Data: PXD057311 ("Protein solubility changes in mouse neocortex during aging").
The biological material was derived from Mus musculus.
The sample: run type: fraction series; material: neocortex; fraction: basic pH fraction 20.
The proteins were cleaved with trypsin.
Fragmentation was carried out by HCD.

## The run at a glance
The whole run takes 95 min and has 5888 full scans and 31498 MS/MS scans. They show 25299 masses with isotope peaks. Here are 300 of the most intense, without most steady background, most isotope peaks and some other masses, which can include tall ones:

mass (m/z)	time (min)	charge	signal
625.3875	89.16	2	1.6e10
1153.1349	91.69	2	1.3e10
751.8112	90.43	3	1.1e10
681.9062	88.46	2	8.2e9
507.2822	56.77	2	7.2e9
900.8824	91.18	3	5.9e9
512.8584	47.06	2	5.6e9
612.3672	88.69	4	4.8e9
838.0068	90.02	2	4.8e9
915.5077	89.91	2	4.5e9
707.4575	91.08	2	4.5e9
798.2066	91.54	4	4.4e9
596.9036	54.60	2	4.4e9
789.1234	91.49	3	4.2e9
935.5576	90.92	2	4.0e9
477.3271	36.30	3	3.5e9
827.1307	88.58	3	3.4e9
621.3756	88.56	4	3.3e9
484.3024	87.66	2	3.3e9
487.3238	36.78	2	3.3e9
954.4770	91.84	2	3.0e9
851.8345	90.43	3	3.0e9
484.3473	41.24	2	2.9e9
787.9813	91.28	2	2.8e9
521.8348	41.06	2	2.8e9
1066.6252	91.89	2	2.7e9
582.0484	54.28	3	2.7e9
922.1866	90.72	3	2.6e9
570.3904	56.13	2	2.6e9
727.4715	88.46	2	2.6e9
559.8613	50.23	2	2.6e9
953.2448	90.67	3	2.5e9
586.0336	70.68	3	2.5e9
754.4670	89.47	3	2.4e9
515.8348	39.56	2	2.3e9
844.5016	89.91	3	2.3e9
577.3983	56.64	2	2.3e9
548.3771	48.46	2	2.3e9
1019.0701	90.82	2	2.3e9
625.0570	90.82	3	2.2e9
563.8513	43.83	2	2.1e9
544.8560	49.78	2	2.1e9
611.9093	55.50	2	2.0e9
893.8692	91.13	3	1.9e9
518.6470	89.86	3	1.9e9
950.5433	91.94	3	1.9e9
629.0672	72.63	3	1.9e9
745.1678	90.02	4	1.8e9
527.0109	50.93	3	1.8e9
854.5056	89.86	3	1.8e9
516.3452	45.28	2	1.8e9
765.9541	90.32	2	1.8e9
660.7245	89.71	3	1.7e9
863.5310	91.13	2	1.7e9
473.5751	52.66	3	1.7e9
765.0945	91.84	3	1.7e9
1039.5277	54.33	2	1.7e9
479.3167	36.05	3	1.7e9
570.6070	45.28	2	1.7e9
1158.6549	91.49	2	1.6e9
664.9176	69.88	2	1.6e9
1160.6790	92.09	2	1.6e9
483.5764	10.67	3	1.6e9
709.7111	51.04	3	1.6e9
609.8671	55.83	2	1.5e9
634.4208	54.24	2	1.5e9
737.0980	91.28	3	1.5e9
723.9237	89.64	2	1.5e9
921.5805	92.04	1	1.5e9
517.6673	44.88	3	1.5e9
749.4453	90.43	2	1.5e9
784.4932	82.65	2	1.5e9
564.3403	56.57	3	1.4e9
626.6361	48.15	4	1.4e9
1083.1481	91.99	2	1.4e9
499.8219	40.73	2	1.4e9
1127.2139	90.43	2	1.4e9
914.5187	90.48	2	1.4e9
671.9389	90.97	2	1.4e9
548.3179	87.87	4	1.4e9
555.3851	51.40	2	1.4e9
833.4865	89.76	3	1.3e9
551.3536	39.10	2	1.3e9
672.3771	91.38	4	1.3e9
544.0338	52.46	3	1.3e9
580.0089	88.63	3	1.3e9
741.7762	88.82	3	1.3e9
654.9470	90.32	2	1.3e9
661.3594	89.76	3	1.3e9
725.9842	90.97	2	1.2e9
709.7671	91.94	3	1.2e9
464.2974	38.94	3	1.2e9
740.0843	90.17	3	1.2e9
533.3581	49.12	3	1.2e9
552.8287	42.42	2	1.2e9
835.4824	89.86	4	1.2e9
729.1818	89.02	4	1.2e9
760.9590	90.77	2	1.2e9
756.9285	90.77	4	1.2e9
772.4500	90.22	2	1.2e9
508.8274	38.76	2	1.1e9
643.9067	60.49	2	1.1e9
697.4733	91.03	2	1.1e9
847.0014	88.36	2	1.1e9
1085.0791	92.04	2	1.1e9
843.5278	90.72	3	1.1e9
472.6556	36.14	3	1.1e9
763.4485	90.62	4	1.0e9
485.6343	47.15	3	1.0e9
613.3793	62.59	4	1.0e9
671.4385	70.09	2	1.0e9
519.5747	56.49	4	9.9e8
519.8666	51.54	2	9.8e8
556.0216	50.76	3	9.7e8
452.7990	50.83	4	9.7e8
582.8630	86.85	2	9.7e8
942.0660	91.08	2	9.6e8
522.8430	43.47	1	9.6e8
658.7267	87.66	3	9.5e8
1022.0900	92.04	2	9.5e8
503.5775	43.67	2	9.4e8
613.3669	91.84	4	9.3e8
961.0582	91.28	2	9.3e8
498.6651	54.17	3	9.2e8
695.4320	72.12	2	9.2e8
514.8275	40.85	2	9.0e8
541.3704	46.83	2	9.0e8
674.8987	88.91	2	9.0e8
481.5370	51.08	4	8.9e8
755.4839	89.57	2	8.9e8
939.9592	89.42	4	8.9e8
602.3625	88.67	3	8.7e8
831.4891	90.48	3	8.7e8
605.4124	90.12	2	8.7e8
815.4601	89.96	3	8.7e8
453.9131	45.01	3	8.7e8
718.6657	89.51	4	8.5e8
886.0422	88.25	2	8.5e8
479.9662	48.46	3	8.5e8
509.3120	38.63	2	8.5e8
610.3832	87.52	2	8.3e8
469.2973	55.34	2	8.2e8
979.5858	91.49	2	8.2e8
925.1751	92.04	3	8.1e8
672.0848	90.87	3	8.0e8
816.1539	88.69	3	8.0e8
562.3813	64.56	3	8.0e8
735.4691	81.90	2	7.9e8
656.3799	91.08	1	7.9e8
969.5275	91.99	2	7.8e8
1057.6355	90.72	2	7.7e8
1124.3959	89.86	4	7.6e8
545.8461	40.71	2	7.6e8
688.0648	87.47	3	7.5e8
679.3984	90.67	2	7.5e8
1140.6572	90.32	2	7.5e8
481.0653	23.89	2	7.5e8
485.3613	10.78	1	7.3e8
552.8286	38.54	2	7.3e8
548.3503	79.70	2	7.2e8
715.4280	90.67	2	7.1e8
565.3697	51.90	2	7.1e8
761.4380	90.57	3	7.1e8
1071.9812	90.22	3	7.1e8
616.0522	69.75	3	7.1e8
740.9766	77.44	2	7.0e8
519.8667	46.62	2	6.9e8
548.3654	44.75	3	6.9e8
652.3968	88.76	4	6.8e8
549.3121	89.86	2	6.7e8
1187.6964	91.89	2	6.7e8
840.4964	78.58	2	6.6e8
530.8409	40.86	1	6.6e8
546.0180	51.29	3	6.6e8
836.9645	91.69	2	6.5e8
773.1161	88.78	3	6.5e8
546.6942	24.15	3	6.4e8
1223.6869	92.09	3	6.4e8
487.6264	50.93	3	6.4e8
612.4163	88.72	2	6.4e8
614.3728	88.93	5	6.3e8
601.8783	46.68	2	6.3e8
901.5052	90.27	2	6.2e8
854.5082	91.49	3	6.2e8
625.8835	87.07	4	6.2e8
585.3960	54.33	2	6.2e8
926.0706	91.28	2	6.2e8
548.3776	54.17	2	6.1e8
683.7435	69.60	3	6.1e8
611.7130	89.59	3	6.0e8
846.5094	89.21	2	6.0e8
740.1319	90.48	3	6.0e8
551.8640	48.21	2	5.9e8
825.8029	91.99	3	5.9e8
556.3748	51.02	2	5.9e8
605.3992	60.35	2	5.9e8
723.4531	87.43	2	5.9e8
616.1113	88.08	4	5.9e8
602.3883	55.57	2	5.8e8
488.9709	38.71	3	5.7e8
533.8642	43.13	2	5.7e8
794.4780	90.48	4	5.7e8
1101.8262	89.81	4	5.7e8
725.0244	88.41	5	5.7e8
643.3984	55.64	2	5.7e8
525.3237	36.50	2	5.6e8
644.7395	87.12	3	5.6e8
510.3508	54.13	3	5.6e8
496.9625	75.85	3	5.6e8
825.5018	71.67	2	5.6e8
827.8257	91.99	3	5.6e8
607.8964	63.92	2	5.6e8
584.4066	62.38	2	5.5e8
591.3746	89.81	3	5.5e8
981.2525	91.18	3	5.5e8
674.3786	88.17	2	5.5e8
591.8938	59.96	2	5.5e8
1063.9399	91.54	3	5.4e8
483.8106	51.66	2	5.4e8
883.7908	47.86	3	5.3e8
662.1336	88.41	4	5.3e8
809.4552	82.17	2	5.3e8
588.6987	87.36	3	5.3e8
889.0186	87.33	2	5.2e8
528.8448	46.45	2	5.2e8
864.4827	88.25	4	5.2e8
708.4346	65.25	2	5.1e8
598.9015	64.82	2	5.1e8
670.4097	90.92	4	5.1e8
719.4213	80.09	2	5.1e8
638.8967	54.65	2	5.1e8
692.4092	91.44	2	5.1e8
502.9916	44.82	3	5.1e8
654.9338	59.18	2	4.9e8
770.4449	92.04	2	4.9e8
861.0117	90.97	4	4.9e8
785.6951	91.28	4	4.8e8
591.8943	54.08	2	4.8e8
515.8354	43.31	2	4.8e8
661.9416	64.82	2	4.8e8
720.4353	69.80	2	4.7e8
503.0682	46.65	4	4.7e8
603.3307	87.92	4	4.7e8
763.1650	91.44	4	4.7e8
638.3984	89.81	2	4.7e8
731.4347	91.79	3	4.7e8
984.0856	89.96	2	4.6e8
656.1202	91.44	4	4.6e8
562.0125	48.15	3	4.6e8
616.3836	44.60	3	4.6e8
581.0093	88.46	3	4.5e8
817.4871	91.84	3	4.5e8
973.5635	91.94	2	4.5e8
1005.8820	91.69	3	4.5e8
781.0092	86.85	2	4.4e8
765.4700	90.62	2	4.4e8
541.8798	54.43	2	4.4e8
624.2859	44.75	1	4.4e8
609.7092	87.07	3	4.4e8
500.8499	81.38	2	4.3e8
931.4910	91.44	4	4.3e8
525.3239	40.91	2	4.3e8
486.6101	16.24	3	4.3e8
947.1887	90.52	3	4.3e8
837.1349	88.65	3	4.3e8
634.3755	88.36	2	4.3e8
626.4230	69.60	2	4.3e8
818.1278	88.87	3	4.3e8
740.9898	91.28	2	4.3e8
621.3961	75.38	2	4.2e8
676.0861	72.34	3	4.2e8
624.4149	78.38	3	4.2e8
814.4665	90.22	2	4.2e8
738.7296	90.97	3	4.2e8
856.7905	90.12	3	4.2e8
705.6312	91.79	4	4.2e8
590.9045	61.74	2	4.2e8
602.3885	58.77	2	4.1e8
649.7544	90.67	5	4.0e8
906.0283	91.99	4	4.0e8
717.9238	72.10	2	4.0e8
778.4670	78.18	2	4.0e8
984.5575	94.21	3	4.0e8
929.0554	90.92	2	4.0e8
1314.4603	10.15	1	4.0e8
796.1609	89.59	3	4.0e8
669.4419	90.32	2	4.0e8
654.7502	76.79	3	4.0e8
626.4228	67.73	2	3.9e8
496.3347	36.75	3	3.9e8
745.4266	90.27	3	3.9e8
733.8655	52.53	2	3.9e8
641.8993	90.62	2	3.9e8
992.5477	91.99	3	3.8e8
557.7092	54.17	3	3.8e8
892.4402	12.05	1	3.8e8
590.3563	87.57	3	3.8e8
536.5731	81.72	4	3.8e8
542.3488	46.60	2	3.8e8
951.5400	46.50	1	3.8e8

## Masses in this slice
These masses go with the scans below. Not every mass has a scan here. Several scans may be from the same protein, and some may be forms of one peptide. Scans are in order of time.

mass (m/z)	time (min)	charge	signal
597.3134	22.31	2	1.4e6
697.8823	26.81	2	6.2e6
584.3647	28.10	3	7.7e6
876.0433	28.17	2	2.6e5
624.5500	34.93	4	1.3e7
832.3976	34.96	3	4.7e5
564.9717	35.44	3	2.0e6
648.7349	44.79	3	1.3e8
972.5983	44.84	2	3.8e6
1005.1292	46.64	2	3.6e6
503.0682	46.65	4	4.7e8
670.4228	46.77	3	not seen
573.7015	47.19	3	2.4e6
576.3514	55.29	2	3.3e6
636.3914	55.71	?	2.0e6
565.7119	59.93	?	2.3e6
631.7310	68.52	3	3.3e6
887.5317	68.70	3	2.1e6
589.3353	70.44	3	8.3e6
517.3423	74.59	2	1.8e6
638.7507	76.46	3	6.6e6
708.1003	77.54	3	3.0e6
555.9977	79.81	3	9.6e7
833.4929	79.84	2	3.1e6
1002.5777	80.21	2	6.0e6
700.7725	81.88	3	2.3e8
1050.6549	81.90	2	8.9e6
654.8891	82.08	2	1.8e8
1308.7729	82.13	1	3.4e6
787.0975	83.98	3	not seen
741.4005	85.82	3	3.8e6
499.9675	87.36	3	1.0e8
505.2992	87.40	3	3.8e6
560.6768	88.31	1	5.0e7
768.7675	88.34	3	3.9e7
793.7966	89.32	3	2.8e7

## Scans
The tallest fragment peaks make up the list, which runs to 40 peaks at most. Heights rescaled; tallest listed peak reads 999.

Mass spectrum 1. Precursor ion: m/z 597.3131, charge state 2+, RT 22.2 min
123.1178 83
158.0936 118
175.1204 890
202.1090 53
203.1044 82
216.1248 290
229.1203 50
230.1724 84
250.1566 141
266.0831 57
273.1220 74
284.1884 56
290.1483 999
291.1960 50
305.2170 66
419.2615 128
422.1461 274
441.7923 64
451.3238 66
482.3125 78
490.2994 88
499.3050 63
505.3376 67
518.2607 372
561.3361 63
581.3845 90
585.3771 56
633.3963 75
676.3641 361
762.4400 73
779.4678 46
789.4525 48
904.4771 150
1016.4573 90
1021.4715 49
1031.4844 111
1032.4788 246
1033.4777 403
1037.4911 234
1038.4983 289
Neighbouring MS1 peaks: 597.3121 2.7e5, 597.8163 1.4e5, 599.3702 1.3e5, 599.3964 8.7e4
Proposed peptide: (tmtpro)-NAADLDDR - high
Fragment matches: 158.0936: y1-NH3; 175.1204: y1; 229.1203: int. DL; 273.1220: y2-NH3; 290.1483: y2; 305.2170: whole tag; 419.2615: b1; 490.2994: b2; 518.2607: y4; 561.3361: b3; 676.3641: b4; 789.4525: b5; 904.4771: b6

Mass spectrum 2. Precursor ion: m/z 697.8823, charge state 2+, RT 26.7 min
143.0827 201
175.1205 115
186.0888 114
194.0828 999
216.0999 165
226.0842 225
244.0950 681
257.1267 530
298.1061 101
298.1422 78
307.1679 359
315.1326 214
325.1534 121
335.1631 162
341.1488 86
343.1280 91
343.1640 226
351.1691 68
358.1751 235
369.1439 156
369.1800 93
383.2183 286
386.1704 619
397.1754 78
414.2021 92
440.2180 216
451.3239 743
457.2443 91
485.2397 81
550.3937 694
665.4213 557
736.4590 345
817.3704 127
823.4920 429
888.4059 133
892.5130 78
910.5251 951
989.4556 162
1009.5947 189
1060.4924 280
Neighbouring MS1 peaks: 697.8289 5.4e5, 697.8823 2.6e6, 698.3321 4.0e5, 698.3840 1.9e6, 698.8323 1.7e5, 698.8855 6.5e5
Proposed peptide: (ac)-NGTLSQSDVK(tmtpro) - very low
Fragment matches: 186.0888: a2; 298.1061: b3-NH3; 315.1326: b3; 451.3239: y1; 550.3937: y2; 665.4213: y3

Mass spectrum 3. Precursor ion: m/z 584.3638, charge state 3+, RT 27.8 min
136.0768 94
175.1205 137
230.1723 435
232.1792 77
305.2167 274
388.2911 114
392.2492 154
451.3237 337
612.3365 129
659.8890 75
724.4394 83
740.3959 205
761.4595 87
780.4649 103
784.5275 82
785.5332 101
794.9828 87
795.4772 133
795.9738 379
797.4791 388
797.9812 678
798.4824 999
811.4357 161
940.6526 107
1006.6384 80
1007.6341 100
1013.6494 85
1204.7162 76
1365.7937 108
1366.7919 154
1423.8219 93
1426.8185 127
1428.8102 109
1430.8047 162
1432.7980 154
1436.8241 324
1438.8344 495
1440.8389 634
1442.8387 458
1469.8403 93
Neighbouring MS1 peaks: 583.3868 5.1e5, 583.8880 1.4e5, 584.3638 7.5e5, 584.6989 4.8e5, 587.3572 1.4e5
Proposed peptide: (tmtpro)-SGYQAGK(tmtpro)K(tmtpro) - fairly high
Fragment matches: 136.0768: imm(Y); 305.2167: whole tag; 392.2492: b1; 451.3237: y1; 612.3365: b3; 740.3959: b4; 811.4357: b5; 940.6526: y3

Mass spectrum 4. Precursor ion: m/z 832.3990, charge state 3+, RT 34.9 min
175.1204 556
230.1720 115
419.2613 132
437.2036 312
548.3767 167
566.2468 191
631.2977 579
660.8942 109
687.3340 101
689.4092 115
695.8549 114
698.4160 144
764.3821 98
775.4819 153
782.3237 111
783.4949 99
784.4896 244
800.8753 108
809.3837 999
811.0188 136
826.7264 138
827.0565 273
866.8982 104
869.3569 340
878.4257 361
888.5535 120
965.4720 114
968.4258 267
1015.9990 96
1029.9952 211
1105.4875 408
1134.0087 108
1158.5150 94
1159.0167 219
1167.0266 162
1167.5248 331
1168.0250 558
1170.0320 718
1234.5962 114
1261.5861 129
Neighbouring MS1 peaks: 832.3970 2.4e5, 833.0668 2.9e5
Proposed peptide: (tmtpro)-NSQEDLQDRHVSSEEMMR - high
Fragment matches: 175.1204: y1; 419.2613: b1; 437.2036: y3; 566.2468: y4; 631.2977: y10++; 687.3340: b9-NH3++; 695.8549: b9++; 764.3821: b10++; 782.3237: y6; 800.8753: y13-NH3++; 809.3837: y13++; 826.7264: prec-NH3+++; 827.0565: prec-NH3+++ M+1; 866.8982: y14++; 869.3569: y7; 878.4257: b5; 965.4720: b14++; 968.4258: y8; 1029.9952: b15++; 1105.4875: y9; 1234.5962: b8; 1261.5861: y10

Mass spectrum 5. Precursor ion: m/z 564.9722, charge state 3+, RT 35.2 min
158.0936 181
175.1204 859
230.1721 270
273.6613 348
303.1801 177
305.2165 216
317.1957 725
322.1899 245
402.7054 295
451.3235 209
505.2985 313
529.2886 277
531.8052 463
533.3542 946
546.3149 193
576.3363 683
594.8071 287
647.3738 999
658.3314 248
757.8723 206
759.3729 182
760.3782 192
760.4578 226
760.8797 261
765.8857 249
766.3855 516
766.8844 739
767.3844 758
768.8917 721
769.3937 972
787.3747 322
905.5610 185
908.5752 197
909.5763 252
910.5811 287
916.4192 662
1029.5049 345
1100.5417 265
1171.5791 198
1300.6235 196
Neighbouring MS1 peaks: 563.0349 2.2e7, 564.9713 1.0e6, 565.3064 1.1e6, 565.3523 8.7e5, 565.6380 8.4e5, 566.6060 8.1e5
Proposed peptide: (tmtpro)-AEAALEEESRQR - high
Fragment matches: 158.0936: y1-NH3; 175.1204: y1; 273.6613: y4++; 303.1801: y2; 305.2165: whole tag; 402.7054: y6++; 505.2985: b2; 529.2886: y4-NH3; 546.3149: y4; 576.3363: b3; 594.8071: y10++; 647.3738: b4; 658.3314: y5-NH3; 760.4578: b5; 787.3747: y6-NH3; 916.4192: y7-NH3; 1029.5049: y8-NH3; 1100.5417: y9-NH3; 1171.5791: y10-NH3; 1300.6235: y11-NH3

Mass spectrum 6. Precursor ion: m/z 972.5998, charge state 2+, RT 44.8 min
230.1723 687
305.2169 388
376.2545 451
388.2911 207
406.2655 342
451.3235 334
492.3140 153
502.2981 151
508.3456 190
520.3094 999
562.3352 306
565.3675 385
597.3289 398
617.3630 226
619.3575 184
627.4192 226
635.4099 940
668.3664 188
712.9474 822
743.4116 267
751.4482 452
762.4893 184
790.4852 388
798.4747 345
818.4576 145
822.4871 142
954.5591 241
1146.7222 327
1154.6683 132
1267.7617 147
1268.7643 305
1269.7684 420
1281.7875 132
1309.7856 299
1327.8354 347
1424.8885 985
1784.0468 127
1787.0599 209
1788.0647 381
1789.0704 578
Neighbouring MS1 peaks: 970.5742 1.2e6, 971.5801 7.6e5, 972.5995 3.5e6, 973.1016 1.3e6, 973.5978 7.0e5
Proposed peptide: (tmtpro)-TNPPK(tmtpro)YPSK(tmtpro) - high
Fragment matches: 305.2169: whole tag; 406.2655: b1; 451.3235: y1; 492.3140: a2; 502.2981: b2-H2O; 520.3094: b2; 617.3630: b3; 627.4192: int. PPK(tmtpro); 635.4099: y3; 712.9474: y7++; 790.4852: int. PPK(tmtpro)Y; 798.4747: y4; 1146.7222: b5; 1281.7875: a6; 1309.7856: b6; 1327.8354: y6; 1424.8885: y7

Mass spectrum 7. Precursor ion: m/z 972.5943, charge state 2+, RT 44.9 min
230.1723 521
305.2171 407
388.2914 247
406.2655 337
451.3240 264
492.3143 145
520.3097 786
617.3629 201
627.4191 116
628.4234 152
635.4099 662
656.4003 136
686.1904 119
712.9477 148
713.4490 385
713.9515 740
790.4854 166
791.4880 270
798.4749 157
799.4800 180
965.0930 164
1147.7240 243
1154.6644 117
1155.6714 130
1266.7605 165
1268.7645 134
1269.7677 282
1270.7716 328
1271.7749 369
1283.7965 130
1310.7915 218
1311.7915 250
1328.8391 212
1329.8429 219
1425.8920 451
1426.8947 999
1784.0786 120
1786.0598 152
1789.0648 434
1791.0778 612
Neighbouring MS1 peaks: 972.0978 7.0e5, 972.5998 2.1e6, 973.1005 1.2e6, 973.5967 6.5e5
The same precursor as scan 6 and at about the same time. Recurring here: that scan's b1, b2, b3, y1, y3, y4 and y7++.
Proposed peptide: (tmtpro)-TNPPK(tmtpro)YPSK(tmtpro) - high
Fragment matches: 305.2171: whole tag; 406.2655: b1; 451.3240: y1; 492.3143: a2; 520.3097: b2; 617.3629: b3; 627.4191: int. PPK(tmtpro); 635.4099: y3; 712.9477: y7++; 790.4854: int. PPK(tmtpro)Y; 798.4749: y4

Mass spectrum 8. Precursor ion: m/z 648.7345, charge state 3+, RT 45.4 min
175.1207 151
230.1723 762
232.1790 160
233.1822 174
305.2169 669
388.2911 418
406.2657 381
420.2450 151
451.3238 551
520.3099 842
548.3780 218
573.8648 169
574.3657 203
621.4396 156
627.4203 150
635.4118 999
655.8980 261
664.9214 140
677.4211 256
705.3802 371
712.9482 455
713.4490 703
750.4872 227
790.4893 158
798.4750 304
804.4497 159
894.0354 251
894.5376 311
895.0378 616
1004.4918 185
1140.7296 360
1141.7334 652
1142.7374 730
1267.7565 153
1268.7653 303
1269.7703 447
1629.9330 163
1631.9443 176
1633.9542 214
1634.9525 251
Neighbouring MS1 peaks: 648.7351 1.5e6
The same neutral mass as scan 6, at another charge. Shared peaks include scan 6's b1, b2, y1, y3, y4 and y7++.
Proposed peptide: (tmtpro)-TNPPK(tmtpro)YPSK(tmtpro) - high
Fragment matches: 305.2169: whole tag; 406.2657: b1; 451.3238: y1; 520.3099: b2; 573.8648: b5++; 574.3657: b5++ M+1; 627.4203: int. PPK(tmtpro); 635.4118: y3; 712.9482: y7++; 713.4490: y7++ M+1; 790.4893: int. PPK(tmtpro)Y; 798.4750: y4

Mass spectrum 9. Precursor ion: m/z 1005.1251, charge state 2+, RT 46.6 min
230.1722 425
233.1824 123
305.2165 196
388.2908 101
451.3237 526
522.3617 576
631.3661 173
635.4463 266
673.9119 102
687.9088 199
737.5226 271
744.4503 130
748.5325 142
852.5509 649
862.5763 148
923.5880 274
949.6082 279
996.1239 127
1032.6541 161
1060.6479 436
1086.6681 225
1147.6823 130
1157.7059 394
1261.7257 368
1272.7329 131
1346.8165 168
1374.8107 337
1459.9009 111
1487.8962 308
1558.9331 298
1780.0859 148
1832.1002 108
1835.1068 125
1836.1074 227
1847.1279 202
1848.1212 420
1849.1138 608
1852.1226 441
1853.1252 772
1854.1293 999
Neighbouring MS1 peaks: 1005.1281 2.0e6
Proposed peptide: (tmtpro)-K(tmtpro)DAHSNLLAK(tmtpro) - high
Fragment matches: 305.2165: whole tag; 451.3237: y1; 522.3617: y2; 631.3661: b6++; 635.4463: y3; 687.9088: b7++; 737.5226: b1; 744.4503: b8++; 748.5325: y4; 852.5509: b2; 862.5763: y5; 923.5880: b3; 949.6082: y6; 996.1239: prec-H2O++; 1032.6541: a4; 1060.6479: b4; 1086.6681: y7; 1147.6823: b5; 1157.7059: y8; 1261.7257: b6; 1272.7329: y9; 1346.8165: a7; 1374.8107: b7; 1459.9009: a8; 1487.8962: b8; 1558.9331: b9

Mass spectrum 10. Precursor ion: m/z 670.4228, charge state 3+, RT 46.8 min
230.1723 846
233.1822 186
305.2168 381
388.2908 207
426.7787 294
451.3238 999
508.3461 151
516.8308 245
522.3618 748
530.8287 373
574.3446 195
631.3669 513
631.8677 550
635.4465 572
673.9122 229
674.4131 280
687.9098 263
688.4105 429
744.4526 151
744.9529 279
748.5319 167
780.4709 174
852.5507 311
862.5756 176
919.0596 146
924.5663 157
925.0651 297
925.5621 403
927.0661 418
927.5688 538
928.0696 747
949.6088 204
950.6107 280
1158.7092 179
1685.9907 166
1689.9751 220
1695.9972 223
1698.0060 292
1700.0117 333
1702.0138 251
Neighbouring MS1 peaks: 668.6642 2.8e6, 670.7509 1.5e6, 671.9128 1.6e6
Same neutral mass as scan 9, at another charge and at about the same time. Shared peaks include scan 9's b7++, b8++, y1, y2, y3, y4, y5 and y6.
Proposed peptide: (tmtpro)-K(tmtpro)DAHSNLLAK(tmtpro) - high
Fragment matches: 305.2168: whole tag; 426.7787: b2++; 451.3238: y1; 522.3618: y2; 530.8287: b4++; 574.3446: b5++; 631.3669: b6++; 631.8677: b6++ M+1; 635.4465: y3; 687.9098: b7++; 688.4105: b7++ M+1; 744.4526: b8++; 748.5319: y4; 852.5507: b2; 862.5756: y5; 949.6088: y6

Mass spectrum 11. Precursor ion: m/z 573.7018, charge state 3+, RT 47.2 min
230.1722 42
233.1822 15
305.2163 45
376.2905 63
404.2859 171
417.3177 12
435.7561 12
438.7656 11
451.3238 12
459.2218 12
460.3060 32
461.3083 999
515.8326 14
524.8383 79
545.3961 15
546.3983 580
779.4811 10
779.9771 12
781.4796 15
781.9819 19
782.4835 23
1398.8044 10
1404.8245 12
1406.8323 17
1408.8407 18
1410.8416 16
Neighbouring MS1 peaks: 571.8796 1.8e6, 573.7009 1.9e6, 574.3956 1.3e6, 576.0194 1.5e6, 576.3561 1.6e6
Proposed peptide: (tmtpro)-VK(tmtpro)ETMAK(tmtpro) - fairly high
Fragment matches: 305.2163: whole tag; 376.2905: a1; 404.2859: b1; 451.3238: y1; 524.8383: b4-H2O++

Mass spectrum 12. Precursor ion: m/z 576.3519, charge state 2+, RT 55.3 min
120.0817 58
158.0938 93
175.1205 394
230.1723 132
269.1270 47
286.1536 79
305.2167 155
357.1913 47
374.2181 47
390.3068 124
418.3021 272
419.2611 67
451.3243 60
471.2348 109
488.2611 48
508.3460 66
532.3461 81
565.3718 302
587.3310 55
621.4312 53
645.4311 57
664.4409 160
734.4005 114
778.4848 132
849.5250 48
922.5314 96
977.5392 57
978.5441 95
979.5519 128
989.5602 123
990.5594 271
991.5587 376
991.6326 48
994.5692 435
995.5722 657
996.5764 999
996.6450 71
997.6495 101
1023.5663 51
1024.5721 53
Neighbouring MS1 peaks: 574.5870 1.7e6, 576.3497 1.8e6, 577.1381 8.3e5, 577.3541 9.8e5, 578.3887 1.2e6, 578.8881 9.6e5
Proposed peptide: (tmtpro)-LFVNAQR - high
Fragment matches: 120.0817: imm(F); 158.0938: y1-NH3; 175.1205: y1; 286.1536: y2-NH3; 305.2167: whole tag; 357.1913: y3-NH3; 374.2181: y3; 390.3068: a1; 418.3021: b1; 471.2348: y4-NH3; 488.2611: y4; 565.3718: b2; 587.3310: y5; 664.4409: b3; 734.4005: y6; 778.4848: b4; 849.5250: b5

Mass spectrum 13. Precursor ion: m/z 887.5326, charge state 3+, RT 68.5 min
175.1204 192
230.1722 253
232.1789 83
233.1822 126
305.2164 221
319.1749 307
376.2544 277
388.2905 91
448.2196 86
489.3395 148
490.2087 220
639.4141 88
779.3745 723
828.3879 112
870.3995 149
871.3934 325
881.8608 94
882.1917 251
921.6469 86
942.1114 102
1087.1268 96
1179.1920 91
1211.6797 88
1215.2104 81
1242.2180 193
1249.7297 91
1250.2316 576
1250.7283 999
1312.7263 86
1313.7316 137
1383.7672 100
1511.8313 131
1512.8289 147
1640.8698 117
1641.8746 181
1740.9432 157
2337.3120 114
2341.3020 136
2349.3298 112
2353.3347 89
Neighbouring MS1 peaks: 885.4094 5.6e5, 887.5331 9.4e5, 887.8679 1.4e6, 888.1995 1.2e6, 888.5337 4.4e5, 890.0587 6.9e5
Proposed peptide: (tmtpro)-AIK(tmtpro)VEQATK(tmtpro)PSFESGR - high
Fragment matches: 175.1204: y1; 305.2164: whole tag; 319.1749: y3; 376.2544: b1; 448.2196: y4; 489.3395: b2; 639.4141: b6++; 779.3745: y7; 881.8608: prec-NH3+++; 882.1917: prec-NH3+++ M+1; 921.6469: b3; 1211.6797: y8; 1312.7263: y9; 1313.7316: y9 M+1; 1383.7672: y10; 1511.8313: y11; 1512.8289: y11 M+1; 1640.8698: y12; 1641.8746: y12 M+1

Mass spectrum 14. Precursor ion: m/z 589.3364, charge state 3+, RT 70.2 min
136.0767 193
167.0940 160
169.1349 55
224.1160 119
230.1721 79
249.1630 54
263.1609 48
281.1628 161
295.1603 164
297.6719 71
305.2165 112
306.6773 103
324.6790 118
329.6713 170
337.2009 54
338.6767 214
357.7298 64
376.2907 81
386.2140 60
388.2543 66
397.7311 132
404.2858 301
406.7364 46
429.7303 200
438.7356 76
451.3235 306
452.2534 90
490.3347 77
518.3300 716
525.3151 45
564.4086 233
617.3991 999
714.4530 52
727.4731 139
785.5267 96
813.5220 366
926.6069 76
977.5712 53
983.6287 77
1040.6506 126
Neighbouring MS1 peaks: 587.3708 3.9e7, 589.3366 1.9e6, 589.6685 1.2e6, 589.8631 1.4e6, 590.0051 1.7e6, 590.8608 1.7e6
Proposed peptide: (tmtpro)-M(ox)HSLSYYLK(tmtpro) - high
Fragment matches: 136.0767: imm(Y); 295.1603: b2++; 305.2165: whole tag; 329.6713: b3-H2O++; 338.6767: b3++; 386.2140: b4-H2O++; 429.7303: b5-H2O++; 438.7356: b5++; 451.3235: y1; 452.2534: b1; 525.3151: b2-CH4SO; 564.4086: y2; 727.4731: y3; 977.5712: y5

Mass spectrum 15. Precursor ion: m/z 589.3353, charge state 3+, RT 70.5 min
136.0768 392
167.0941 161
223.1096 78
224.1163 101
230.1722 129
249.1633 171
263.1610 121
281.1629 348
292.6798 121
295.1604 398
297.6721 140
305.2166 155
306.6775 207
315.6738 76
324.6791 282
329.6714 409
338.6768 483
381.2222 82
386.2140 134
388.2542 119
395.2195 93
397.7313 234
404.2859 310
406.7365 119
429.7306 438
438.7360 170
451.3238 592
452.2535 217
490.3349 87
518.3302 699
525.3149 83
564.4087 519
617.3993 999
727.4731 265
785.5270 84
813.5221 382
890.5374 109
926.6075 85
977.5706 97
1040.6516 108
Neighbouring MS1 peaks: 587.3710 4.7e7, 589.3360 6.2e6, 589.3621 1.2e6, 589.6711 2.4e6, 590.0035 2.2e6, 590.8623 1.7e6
Same precursor as scan 14 and at about the same time. Recurring here: scan 14's b1, b2++, b3++, b5++, y1, y2, y3 and y5.
Proposed peptide: (tmtpro)-M(ox)HSLSYYLK(tmtpro) - high
Fragment matches: 136.0768: imm(Y); 295.1604: b2++; 305.2166: whole tag; 329.6714: b3-H2O++; 338.6768: b3++; 386.2140: b4-H2O++; 395.2195: b4++; 429.7306: b5-H2O++; 438.7360: b5++; 451.3238: y1; 452.2535: b1; 525.3149: b2-CH4SO; 564.4087: y2; 727.4731: y3; 890.5374: y4; 977.5706: y5

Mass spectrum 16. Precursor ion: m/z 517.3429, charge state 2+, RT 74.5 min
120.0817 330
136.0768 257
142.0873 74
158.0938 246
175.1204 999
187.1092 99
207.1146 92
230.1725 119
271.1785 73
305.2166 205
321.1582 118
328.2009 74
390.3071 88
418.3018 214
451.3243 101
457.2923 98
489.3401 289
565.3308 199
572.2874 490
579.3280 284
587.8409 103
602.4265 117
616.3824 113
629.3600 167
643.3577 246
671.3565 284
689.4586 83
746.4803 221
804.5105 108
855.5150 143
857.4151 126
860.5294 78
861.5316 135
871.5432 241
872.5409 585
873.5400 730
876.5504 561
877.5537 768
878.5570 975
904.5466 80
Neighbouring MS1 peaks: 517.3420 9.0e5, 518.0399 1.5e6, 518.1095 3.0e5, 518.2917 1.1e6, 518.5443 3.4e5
Proposed peptide: (tmtpro)-LALSGLR - high
Fragment matches: 158.0938: y1-NH3; 175.1204: y1; 271.1785: y2-NH3; 305.2166: whole tag; 328.2009: y3-NH3; 390.3071: a1; 418.3018: b1; 489.3401: b2; 602.4265: b3; 616.3824: y6; 689.4586: b4; 746.4803: b5

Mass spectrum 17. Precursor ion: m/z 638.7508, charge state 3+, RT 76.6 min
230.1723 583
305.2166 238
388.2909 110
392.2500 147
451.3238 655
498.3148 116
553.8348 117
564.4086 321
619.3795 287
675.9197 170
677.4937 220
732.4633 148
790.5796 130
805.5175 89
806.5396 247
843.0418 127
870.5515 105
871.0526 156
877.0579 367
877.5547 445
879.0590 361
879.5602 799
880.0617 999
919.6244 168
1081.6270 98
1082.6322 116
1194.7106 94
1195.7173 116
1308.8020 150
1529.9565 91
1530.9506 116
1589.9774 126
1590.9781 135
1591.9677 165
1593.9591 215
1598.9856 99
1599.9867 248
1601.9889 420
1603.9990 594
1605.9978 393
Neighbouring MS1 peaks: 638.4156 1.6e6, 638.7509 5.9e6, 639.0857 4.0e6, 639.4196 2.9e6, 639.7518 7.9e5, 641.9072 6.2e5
Proposed peptide: (tmtpro)-SNGK(tmtpro)IELIK(tmtpro) - high
Fragment matches: 305.2166: whole tag; 392.2500: b1; 451.3238: y1; 498.3148: b4++; 564.4086: y2; 619.3795: b6++; 675.9197: b7++; 677.4937: y3; 732.4633: b8++; 806.5396: y4; 919.6244: y5

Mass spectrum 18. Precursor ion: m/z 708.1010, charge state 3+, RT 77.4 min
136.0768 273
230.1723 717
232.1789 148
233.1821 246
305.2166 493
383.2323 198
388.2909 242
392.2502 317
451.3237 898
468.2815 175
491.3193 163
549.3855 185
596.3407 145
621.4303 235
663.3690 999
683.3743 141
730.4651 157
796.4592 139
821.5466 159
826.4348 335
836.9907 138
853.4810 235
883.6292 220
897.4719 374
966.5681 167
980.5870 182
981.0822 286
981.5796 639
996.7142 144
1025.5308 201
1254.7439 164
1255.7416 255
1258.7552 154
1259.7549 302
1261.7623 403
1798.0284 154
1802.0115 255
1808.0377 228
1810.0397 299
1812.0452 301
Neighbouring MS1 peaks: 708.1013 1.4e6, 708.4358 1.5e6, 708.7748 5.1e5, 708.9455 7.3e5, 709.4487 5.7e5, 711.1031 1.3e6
Proposed peptide: (tmtpro)-SVGDYAQTLK(tmtpro)K(tmtpro) - high
Fragment matches: 136.0768: imm(Y); 305.2166: whole tag; 392.2502: b1; 451.3237: y1; 491.3193: b2; 549.3855: y4++; 663.3690: b4; 730.4651: y7++; 826.4348: b5; 883.6292: y2; 897.4719: b6; 996.7142: y3; 1025.5308: b7

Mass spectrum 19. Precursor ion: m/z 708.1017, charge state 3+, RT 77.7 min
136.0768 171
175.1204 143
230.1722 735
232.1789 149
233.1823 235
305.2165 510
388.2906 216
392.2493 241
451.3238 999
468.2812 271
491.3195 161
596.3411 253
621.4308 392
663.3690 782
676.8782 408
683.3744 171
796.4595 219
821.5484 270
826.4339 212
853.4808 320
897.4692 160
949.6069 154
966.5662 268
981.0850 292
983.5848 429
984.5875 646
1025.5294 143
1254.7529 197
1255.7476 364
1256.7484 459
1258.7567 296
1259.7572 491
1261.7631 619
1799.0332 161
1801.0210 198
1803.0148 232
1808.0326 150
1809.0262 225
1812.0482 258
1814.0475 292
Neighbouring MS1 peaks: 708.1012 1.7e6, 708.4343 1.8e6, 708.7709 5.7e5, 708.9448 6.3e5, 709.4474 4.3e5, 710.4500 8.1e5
The same precursor as scan 18 and at about the same time. Shared peaks include that scan's b1, b2, b4, b5, b6, b7 and y1.
Proposed peptide: (tmtpro)-SVGDYAQTLK(tmtpro)K(tmtpro) - high
Fragment matches: 136.0768: imm(Y); 305.2165: whole tag; 392.2493: b1; 451.3238: y1; 491.3195: b2; 663.3690: b4; 826.4339: b5; 897.4692: b6; 1025.5294: b7

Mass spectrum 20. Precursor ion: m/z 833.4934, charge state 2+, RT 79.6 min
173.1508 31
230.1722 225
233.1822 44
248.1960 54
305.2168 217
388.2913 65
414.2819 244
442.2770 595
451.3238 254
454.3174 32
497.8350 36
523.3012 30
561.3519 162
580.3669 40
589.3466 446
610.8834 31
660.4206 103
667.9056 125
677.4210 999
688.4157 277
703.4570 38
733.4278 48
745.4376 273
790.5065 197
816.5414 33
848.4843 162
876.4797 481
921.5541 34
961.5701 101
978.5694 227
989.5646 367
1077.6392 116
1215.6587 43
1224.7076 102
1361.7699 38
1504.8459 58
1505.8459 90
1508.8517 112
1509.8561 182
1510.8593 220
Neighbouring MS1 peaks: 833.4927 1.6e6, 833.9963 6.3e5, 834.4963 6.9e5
Proposed peptide: (tmtpro)-HFVGMLPEK(tmtpro) - high
Fragment matches: 305.2168: whole tag; 414.2819: a1; 442.2770: b1; 451.3238: y1; 561.3519: a2; 580.3669: y2; 589.3466: b2; 660.4206: a3; 677.4210: y3; 688.4157: b3; 745.4376: b4; 790.5065: y4; 848.4843: a5; 876.4797: b5; 921.5541: y5; 961.5701: a6; 978.5694: y6; 989.5646: b6; 1077.6392: y7; 1215.6587: b8; 1224.7076: y8

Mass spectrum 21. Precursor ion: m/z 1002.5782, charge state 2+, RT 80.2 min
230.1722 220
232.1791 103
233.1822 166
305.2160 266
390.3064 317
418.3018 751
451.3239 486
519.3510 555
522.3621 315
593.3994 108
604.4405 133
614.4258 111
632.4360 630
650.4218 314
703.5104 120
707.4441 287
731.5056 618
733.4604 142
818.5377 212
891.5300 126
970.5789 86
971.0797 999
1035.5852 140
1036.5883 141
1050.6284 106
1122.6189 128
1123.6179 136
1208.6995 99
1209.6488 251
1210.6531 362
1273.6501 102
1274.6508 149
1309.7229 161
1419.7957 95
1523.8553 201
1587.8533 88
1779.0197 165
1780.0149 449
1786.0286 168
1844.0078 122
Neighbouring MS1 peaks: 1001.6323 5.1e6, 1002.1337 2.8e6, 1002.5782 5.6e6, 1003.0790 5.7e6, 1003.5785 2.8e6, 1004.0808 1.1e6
Proposed peptide: (tmtpro)-ITLVSSGSGTM(ox)GAAK(tmtpro) - high
Fragment matches: 305.2160: whole tag; 390.3064: a1; 418.3018: b1; 451.3239: y1; 519.3510: b2; 522.3621: y2; 593.3994: y3; 604.4405: a3; 614.4258: b3-H2O; 632.4360: b3; 650.4218: y4; 703.5104: a4; 731.5056: b4; 733.4604: y5-CH4SO; 818.5377: b5; 891.5300: y7-CH4SO; 970.5789: prec-CH4SO++; 1035.5852: y9-CH4SO; 1036.5883: y9-CH4SO M+1; 1122.6189: y10-CH4SO; 1123.6179: y10-CH4SO M+1; 1209.6488: y11-CH4SO; 1210.6531: y11-CH4SO M+1; 1273.6501: y11; 1274.6508: y11 M+1

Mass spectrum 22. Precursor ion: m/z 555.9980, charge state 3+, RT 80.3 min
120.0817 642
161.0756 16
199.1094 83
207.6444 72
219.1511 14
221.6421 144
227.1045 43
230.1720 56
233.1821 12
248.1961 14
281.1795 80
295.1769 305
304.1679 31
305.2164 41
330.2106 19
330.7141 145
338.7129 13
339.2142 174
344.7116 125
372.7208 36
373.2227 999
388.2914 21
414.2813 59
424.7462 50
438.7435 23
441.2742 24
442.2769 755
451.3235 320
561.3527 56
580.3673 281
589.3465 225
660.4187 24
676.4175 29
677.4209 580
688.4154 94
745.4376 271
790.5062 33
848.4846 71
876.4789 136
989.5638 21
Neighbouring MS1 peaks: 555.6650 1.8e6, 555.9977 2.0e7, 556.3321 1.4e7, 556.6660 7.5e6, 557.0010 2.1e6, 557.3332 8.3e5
Same neutral mass as scan 20, in a different charge state. The peaks in common include scan 20's b3, b4, b5, b6, y1, y2, y3 and y4.
Proposed peptide: (tmtpro)-HFVGMLPEK(tmtpro) - high
Fragment matches: 120.0817: imm(F); 199.1094: int. PE-CO; 221.6421: b1++; 227.1045: int. PE; 295.1769: b2++; 304.1679: int. FVG; 305.2164: whole tag; 330.2106: y3-H2O++; 339.2142: y3++; 344.7116: b3++; 373.2227: b4++; 414.2813: a1; 438.7435: b5++; 442.2769: b1; 451.3235: y1; 561.3527: a2; 580.3673: y2; 589.3465: b2; 660.4187: a3; 677.4209: y3; 688.4154: b3; 745.4376: b4; 790.5062: y4; 848.4846: a5; 876.4789: b5; 989.5638: b6

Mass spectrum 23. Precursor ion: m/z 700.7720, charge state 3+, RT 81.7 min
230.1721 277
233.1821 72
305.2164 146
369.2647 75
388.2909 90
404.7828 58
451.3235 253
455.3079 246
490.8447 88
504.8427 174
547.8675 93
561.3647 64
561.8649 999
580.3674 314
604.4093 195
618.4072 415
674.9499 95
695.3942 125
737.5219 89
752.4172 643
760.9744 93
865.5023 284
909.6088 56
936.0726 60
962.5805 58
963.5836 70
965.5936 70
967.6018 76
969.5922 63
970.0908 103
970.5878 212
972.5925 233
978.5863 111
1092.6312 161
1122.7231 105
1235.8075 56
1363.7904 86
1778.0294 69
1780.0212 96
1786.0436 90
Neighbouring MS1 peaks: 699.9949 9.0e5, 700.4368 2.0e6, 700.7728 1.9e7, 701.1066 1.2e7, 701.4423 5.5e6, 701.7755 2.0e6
Proposed peptide: (tmtpro)-K(tmtpro)ATVNLLGDEK(tmtpro) - high
Fragment matches: 305.2164: whole tag; 369.2647: b1++; 404.7828: b2++; 451.3235: y1; 455.3079: b3++; 504.8427: b4++; 561.8649: b5++; 580.3674: y2; 618.4072: b6++; 674.9499: b7++; 695.3942: y3; 737.5219: b1; 752.4172: y4; 760.9744: b9++; 865.5023: y5; 909.6088: b3; 978.5863: y6; 1092.6312: y7; 1122.7231: b5; 1235.8075: b6; 1363.7904: y10

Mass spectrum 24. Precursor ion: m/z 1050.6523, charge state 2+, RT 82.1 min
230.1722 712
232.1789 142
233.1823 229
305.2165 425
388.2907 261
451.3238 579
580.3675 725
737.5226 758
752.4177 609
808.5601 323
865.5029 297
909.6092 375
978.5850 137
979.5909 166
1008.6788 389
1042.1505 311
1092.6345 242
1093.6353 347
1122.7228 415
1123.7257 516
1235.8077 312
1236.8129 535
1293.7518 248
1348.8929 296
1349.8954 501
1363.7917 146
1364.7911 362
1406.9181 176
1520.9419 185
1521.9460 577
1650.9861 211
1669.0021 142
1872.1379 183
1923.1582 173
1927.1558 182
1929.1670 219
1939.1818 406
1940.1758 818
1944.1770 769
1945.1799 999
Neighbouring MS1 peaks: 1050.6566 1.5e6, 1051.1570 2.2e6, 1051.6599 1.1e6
Same neutral mass as scan 23, in a different charge state and at about the same time. Shared peaks include that scan's b6, y1, y2, y4, y5, y6, y7 and y10.
Proposed peptide: (tmtpro)-K(tmtpro)ATVNLLGDEK(tmtpro) - high
Fragment matches: 305.2165: whole tag; 451.3238: y1; 580.3675: y2; 737.5226: b1; 752.4177: y4; 808.5601: b2; 865.5029: y5; 909.6092: b3; 978.5850: y6; 979.5909: y6 M+1; 1008.6788: b4; 1042.1505: prec-NH3++; 1092.6345: y7; 1122.7228: b5; 1123.7257: b5 M+1; 1235.8077: b6; 1348.8929: b7; 1363.7917: y10; 1520.9419: b9

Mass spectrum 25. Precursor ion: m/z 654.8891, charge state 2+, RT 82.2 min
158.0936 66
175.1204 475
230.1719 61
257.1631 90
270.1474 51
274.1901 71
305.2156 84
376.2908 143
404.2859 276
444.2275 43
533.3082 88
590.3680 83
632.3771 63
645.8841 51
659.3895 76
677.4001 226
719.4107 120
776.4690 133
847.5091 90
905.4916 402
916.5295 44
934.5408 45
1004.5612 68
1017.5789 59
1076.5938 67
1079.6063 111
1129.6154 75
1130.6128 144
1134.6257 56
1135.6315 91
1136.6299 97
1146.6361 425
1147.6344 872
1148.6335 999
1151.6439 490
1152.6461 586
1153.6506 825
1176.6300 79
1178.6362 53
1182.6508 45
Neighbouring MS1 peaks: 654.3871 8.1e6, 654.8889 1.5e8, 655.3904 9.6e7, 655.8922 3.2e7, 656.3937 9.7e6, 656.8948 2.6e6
Proposed peptide: (tmtpro)-VWSVASTVR - high
Fragment matches: 158.0936: y1-NH3; 175.1204: y1; 257.1631: y2-NH3; 274.1901: y2; 305.2156: whole tag; 376.2908: a1; 404.2859: b1; 444.2275: int. WSVA; 533.3082: y5; 590.3680: b2; 632.3771: y6; 645.8841: prec-H2O++; 659.3895: b3-H2O; 677.4001: b3; 719.4107: y7; 776.4690: b4; 847.5091: b5; 905.4916: y8; 916.5295: b6-H2O; 934.5408: b6; 1017.5789: b7-H2O

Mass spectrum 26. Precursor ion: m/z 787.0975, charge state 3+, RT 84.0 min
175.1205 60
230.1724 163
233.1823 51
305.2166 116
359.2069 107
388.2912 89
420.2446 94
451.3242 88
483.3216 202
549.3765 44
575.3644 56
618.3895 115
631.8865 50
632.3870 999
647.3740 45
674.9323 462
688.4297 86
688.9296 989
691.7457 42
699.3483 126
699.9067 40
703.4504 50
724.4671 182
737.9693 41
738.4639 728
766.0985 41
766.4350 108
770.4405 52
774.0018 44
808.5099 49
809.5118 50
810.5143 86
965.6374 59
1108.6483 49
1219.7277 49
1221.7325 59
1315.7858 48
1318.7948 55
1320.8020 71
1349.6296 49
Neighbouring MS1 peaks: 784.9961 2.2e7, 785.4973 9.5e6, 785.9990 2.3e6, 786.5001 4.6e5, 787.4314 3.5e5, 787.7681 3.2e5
Proposed peptide: (tmtpro)-SLK(tmtpro)FNLM(ox)SDAPGDSPR - low
Fragment matches: 175.1205: y1; 305.2166: whole tag; 359.2069: y3; 699.3483: y7

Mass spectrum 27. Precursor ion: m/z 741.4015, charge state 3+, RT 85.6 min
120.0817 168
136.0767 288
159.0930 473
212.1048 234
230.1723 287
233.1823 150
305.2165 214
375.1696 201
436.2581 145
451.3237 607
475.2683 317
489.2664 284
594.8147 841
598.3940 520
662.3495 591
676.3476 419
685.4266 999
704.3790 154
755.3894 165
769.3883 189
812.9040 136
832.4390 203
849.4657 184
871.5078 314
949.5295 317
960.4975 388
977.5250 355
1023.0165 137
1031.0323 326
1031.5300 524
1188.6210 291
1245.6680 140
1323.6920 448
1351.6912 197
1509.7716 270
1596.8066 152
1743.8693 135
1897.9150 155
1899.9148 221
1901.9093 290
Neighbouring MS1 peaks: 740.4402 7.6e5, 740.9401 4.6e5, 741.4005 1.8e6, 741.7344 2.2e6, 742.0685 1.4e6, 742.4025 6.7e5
Proposed peptide: (tmtpro)-MREQQPNYWSFK(tmtpro) - high
Fragment matches: 120.0817: imm(F); 136.0767: imm(Y); 159.0930: imm(W); 212.1048: int. PN; 305.2165: whole tag; 375.1696: int. PNY; 436.2581: b1; 451.3237: y1; 489.2664: b5++; 594.8147: b7++; 598.3940: y2; 676.3476: b8++; 685.4266: y3; 704.3790: b3-NH3; 769.3883: b9++; 812.9040: b10++; 832.4390: b4-NH3; 849.4657: b4; 871.5078: y4; 949.5295: a5; 960.4975: b5-NH3; 977.5250: b5; 1188.6210: b7; 1245.6680: y7; 1323.6920: a8; 1351.6912: b8

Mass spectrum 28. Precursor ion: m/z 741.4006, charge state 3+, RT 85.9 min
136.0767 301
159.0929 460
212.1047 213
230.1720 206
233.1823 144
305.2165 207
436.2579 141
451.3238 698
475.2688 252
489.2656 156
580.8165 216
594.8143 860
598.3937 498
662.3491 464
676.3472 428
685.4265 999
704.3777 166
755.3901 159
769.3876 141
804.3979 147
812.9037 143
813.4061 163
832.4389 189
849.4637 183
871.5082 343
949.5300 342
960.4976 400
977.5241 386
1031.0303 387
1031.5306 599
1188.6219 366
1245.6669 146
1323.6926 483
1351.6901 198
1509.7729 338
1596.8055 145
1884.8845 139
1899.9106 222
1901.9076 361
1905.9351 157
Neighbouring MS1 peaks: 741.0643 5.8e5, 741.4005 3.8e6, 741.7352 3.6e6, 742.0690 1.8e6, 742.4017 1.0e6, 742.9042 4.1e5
Same precursor as scan 27 and at about the same time. The peaks in common include scan 27's b8++, b9++, b10++, y1, y2, y3, y4 and y7.
Proposed peptide: (tmtpro)-MREQQPNYWSFK(tmtpro) - high
Fragment matches: 136.0767: imm(Y); 159.0929: imm(W); 212.1047: int. PN; 305.2165: whole tag; 436.2579: b1; 451.3238: y1; 489.2656: b5++; 594.8143: b7++; 598.3937: y2; 676.3472: b8++; 685.4265: y3; 704.3777: b3-NH3; 769.3876: b9++; 804.3979: b10-NH3++; 812.9037: b10++; 813.4061: b10++ M+1; 832.4389: b4-NH3; 849.4637: b4; 871.5082: y4; 949.5300: a5; 960.4976: b5-NH3; 977.5241: b5; 1188.6219: b7; 1245.6669: y7; 1323.6926: a8; 1351.6901: b8

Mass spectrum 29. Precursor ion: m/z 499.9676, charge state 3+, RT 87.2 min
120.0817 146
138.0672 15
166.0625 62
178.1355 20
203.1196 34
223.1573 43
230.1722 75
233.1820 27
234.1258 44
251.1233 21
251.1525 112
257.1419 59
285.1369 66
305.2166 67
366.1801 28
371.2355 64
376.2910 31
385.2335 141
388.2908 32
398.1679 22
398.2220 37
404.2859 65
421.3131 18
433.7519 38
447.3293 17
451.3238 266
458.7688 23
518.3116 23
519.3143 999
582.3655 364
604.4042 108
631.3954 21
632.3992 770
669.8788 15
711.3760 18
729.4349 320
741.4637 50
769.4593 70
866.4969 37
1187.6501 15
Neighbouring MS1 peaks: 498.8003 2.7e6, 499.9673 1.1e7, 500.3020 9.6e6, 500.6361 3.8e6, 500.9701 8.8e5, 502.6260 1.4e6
Proposed peptide: (tmtpro)-VDLHFMK(tmtpro) - high
Fragment matches: 120.0817: imm(F); 223.1573: int. LH-CO; 251.1525: int. LH; 257.1419: int. HF-CO; 285.1369: int. HF; 305.2166: whole tag; 366.1801: int. DLH; 376.2910: a1; 385.2335: b4++; 398.2220: int. LHF; 404.2859: b1; 433.7519: y4++; 451.3238: y1; 458.7688: b5++; 519.3143: b2; 582.3655: y2; 604.4042: a3; 632.3992: b3; 729.4349: y3; 741.4637: a4; 769.4593: b4; 866.4969: y4

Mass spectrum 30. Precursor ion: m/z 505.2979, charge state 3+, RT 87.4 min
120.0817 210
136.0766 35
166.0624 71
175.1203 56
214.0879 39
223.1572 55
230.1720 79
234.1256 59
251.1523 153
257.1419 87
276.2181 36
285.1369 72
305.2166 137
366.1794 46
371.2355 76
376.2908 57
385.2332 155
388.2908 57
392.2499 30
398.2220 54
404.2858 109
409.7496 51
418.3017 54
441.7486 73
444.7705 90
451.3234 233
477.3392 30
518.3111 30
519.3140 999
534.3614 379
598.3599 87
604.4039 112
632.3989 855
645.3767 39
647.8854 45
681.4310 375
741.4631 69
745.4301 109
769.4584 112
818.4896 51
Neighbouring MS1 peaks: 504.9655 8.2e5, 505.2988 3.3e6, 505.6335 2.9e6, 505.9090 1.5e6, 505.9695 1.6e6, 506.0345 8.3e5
Compared with scan 29, the neutral mass is about 15.99 Da heavier. Recurring here: that scan's b1, b2, b3, b4, b4++ and y1. Moved by the same mass, divided by the ion's charge: that scan's y2 to 598.3599, y3 to 745.4301, y4++ to 441.7486.
Proposed peptide: (tmtpro)-VDLHFM(ox)K(tmtpro) - high
Fragment matches: 120.0817: imm(F); 223.1572: int. LH-CO; 251.1523: int. LH; 257.1419: int. HF-CO; 285.1369: int. HF; 305.2166: whole tag; 366.1794: int. DLH; 376.2908: a1; 385.2332: b4++; 398.2220: int. LHF; 404.2858: b1; 409.7496: y4-CH4SO++; 441.7486: y4++; 451.3234: y1; 519.3140: b2; 534.3614: y2-CH4SO; 598.3599: y2; 604.4039: a3; 632.3989: b3; 681.4310: y3-CH4SO; 741.4631: a4; 745.4301: y3; 769.4584: b4; 818.4896: y4-CH4SO

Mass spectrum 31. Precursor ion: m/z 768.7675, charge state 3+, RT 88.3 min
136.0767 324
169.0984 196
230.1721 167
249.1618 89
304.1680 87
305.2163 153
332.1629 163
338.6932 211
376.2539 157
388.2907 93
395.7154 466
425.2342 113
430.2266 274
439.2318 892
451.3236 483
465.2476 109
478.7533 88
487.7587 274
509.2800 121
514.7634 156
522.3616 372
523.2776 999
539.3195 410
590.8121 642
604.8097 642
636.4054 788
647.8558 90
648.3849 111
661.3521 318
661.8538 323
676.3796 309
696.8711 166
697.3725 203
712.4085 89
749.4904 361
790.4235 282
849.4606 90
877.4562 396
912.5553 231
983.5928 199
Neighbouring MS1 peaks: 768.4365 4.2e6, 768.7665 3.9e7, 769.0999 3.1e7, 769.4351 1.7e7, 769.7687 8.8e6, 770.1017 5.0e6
Proposed peptide: (tmtpro)-AYHNSPAYLAYINAK(tmtpro) - high
Fragment matches: 136.0767: imm(Y); 169.0984: int. PA; 305.2163: whole tag; 332.1629: int. PAY; 338.6932: b3++; 376.2539: b1; 395.7154: b4++; 430.2266: b5-H2O++; 439.2318: b5++; 451.3236: y1; 478.7533: b6-H2O++; 487.7587: b6++; 514.7634: b7-NH3++; 522.3616: y2; 523.2776: b7++; 539.3195: b2; 604.8097: b8++; 636.4054: y3; 648.3849: a3; 661.3521: b9++; 661.8538: b9++ M+1; 676.3796: b3; 696.8711: b10++; 697.3725: b10++ M+1; 749.4904: y4; 790.4235: b4; 849.4606: a5; 877.4562: b5; 912.5553: y5; 983.5928: y6

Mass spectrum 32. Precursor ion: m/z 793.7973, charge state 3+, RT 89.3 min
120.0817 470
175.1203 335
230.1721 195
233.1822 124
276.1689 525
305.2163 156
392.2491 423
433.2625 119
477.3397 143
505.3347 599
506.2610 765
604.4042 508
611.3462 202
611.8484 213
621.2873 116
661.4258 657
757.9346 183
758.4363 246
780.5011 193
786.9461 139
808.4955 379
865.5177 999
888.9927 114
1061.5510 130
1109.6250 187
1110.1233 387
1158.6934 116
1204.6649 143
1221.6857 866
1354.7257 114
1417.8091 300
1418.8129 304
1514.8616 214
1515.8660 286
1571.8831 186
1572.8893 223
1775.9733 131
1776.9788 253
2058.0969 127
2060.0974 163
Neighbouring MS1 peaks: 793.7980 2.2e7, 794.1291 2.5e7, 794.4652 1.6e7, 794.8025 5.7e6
Proposed peptide: (tmtpro)-SLVGFGPPVPAK(tmtpro)DTETR - high
Fragment matches: 120.0817: imm(F); 175.1203: y1; 276.1689: y2; 305.2163: whole tag; 392.2491: b1; 477.3397: a2; 505.3347: b2; 506.2610: y4; 604.4042: b3; 611.3462: y8++; 611.8484: y8++ M+1; 621.2873: y5; 661.4258: b4; 757.9346: y11++; 758.4363: y11++ M+1; 780.5011: a5; 808.4955: b5; 865.5177: b6; 1158.6934: b9; 1204.6649: y8-NH3; 1221.6857: y8; 1417.8091: y10; 1418.8129: y10 M+1; 1514.8616: y11; 1515.8660: y11 M+1; 1571.8831: y12; 1572.8893: y12 M+1; 1775.9733: y14; 1776.9788: y14 M+1

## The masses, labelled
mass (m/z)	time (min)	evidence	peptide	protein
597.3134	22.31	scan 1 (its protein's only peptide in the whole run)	(tmtpro)-NAADLDDR	Clmn (rests on one peptide)
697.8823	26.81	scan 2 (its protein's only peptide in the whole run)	(ac)-NGTLSQSDVK(tmtpro) (only a guess)	RIKEN cDNA 4921524L21 gene (Q9D5T2), if the peptide is right (rests on one peptide)
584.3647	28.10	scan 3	(tmtpro)-SGYQAGK(tmtpro)K(tmtpro)	Pcdh1
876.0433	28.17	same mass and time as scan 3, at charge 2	(tmtpro)-SGYQAGK(tmtpro)K(tmtpro)	Pcdh1
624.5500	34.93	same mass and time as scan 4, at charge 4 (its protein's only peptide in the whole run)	(tmtpro)-NSQEDLQDRHVSSEEMMR	Tceal3 (or a close relative) (rests on one peptide)
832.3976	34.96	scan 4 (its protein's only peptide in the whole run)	(tmtpro)-NSQEDLQDRHVSSEEMMR	Tceal3 (or a close relative) (rests on one peptide)
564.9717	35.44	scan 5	(tmtpro)-AEAALEEESRQR	Smarce1
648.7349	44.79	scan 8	(tmtpro)-TNPPK(tmtpro)YPSK(tmtpro)	Pcdh1
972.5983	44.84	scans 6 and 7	(tmtpro)-TNPPK(tmtpro)YPSK(tmtpro)	Pcdh1
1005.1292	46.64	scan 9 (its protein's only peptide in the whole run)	(tmtpro)-K(tmtpro)DAHSNLLAK(tmtpro)	Nipsnap2 (rests on one peptide)
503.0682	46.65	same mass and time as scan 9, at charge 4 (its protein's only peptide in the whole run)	(tmtpro)-K(tmtpro)DAHSNLLAK(tmtpro)	Nipsnap2 (rests on one peptide)
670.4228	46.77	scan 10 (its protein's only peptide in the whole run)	(tmtpro)-K(tmtpro)DAHSNLLAK(tmtpro)	Nipsnap2 (rests on one peptide)
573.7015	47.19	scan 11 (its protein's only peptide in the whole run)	(tmtpro)-VK(tmtpro)ETMAK(tmtpro)	Ptgr2 (rests on one peptide)
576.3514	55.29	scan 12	(tmtpro)-LFVNAQR	Rab3gap1
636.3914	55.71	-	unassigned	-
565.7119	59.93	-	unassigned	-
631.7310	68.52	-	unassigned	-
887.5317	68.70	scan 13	(tmtpro)-AIK(tmtpro)VEQATK(tmtpro)PSFESGR	Rbmx (or a close relative)
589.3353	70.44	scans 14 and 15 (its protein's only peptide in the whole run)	(tmtpro)-M(ox)HSLSYYLK(tmtpro)	Sparcl1 (rests on one peptide)
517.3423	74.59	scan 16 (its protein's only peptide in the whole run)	(tmtpro)-LALSGLR	Selenon (rests on one peptide)
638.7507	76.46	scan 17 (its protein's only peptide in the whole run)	(tmtpro)-SNGK(tmtpro)IELIK(tmtpro)	Eif3b (rests on one peptide)
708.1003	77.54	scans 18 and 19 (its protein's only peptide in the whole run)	(tmtpro)-SVGDYAQTLK(tmtpro)K(tmtpro)	Tmem209 (rests on one peptide)
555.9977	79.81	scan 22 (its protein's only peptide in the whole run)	(tmtpro)-HFVGMLPEK(tmtpro)	Dstn (rests on one peptide)
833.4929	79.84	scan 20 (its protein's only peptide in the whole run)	(tmtpro)-HFVGMLPEK(tmtpro)	Dstn (rests on one peptide)
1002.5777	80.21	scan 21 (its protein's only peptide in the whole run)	(tmtpro)-ITLVSSGSGTM(ox)GAAK(tmtpro)	Flot1 (rests on one peptide)
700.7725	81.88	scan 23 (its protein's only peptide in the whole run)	(tmtpro)-K(tmtpro)ATVNLLGDEK(tmtpro)	Reep5 (rests on one peptide)
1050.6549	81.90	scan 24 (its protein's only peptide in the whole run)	(tmtpro)-K(tmtpro)ATVNLLGDEK(tmtpro)	Reep5 (rests on one peptide)
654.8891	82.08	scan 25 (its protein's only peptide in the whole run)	(tmtpro)-VWSVASTVR	Cadm4 (rests on one peptide)
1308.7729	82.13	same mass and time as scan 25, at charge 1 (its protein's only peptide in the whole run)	(tmtpro)-VWSVASTVR	Cadm4 (rests on one peptide)
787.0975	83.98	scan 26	(tmtpro)-SLK(tmtpro)FNLM(ox)SDAPGDSPR (uncertain)	Pcdh1, if the peptide is right
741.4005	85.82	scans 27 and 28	(tmtpro)-MREQQPNYWSFK(tmtpro)	Srcin1
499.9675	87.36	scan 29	(tmtpro)-VDLHFMK(tmtpro)	Slc4a10 (or a close relative)
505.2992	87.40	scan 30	(tmtpro)-VDLHFM(ox)K(tmtpro)	Slc4a10 (or a close relative)
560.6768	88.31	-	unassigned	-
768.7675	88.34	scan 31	(tmtpro)-AYHNSPAYLAYINAK(tmtpro)	Smarce1
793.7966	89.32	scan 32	(tmtpro)-SLVGFGPPVPAK(tmtpro)DTETR	Srcin1

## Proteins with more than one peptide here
- Scans 3, 6, 7 and 8: 2 peptides of Protocadherin 1 (Pcdh1, F7BJK1). These scans cover residues 723-730 and 863-871 of its 1077 residues. Scan 26 may belong here too.
- Scans 5 and 31: 2 peptides of SWI/SNF-related matrix-associated actin-dependent regulator of chromatin subfamily E member 1 (Smarce1, O54941). These scans cover residues 132-146 and 149-160 of its 411 residues.
- Scans 27, 28 and 32: 2 peptides of SRC kinase signaling inhibitor 1 (Srcin1, A0A571BDG0). These scans cover residues 105-116 and 551-567 of its 1225 residues.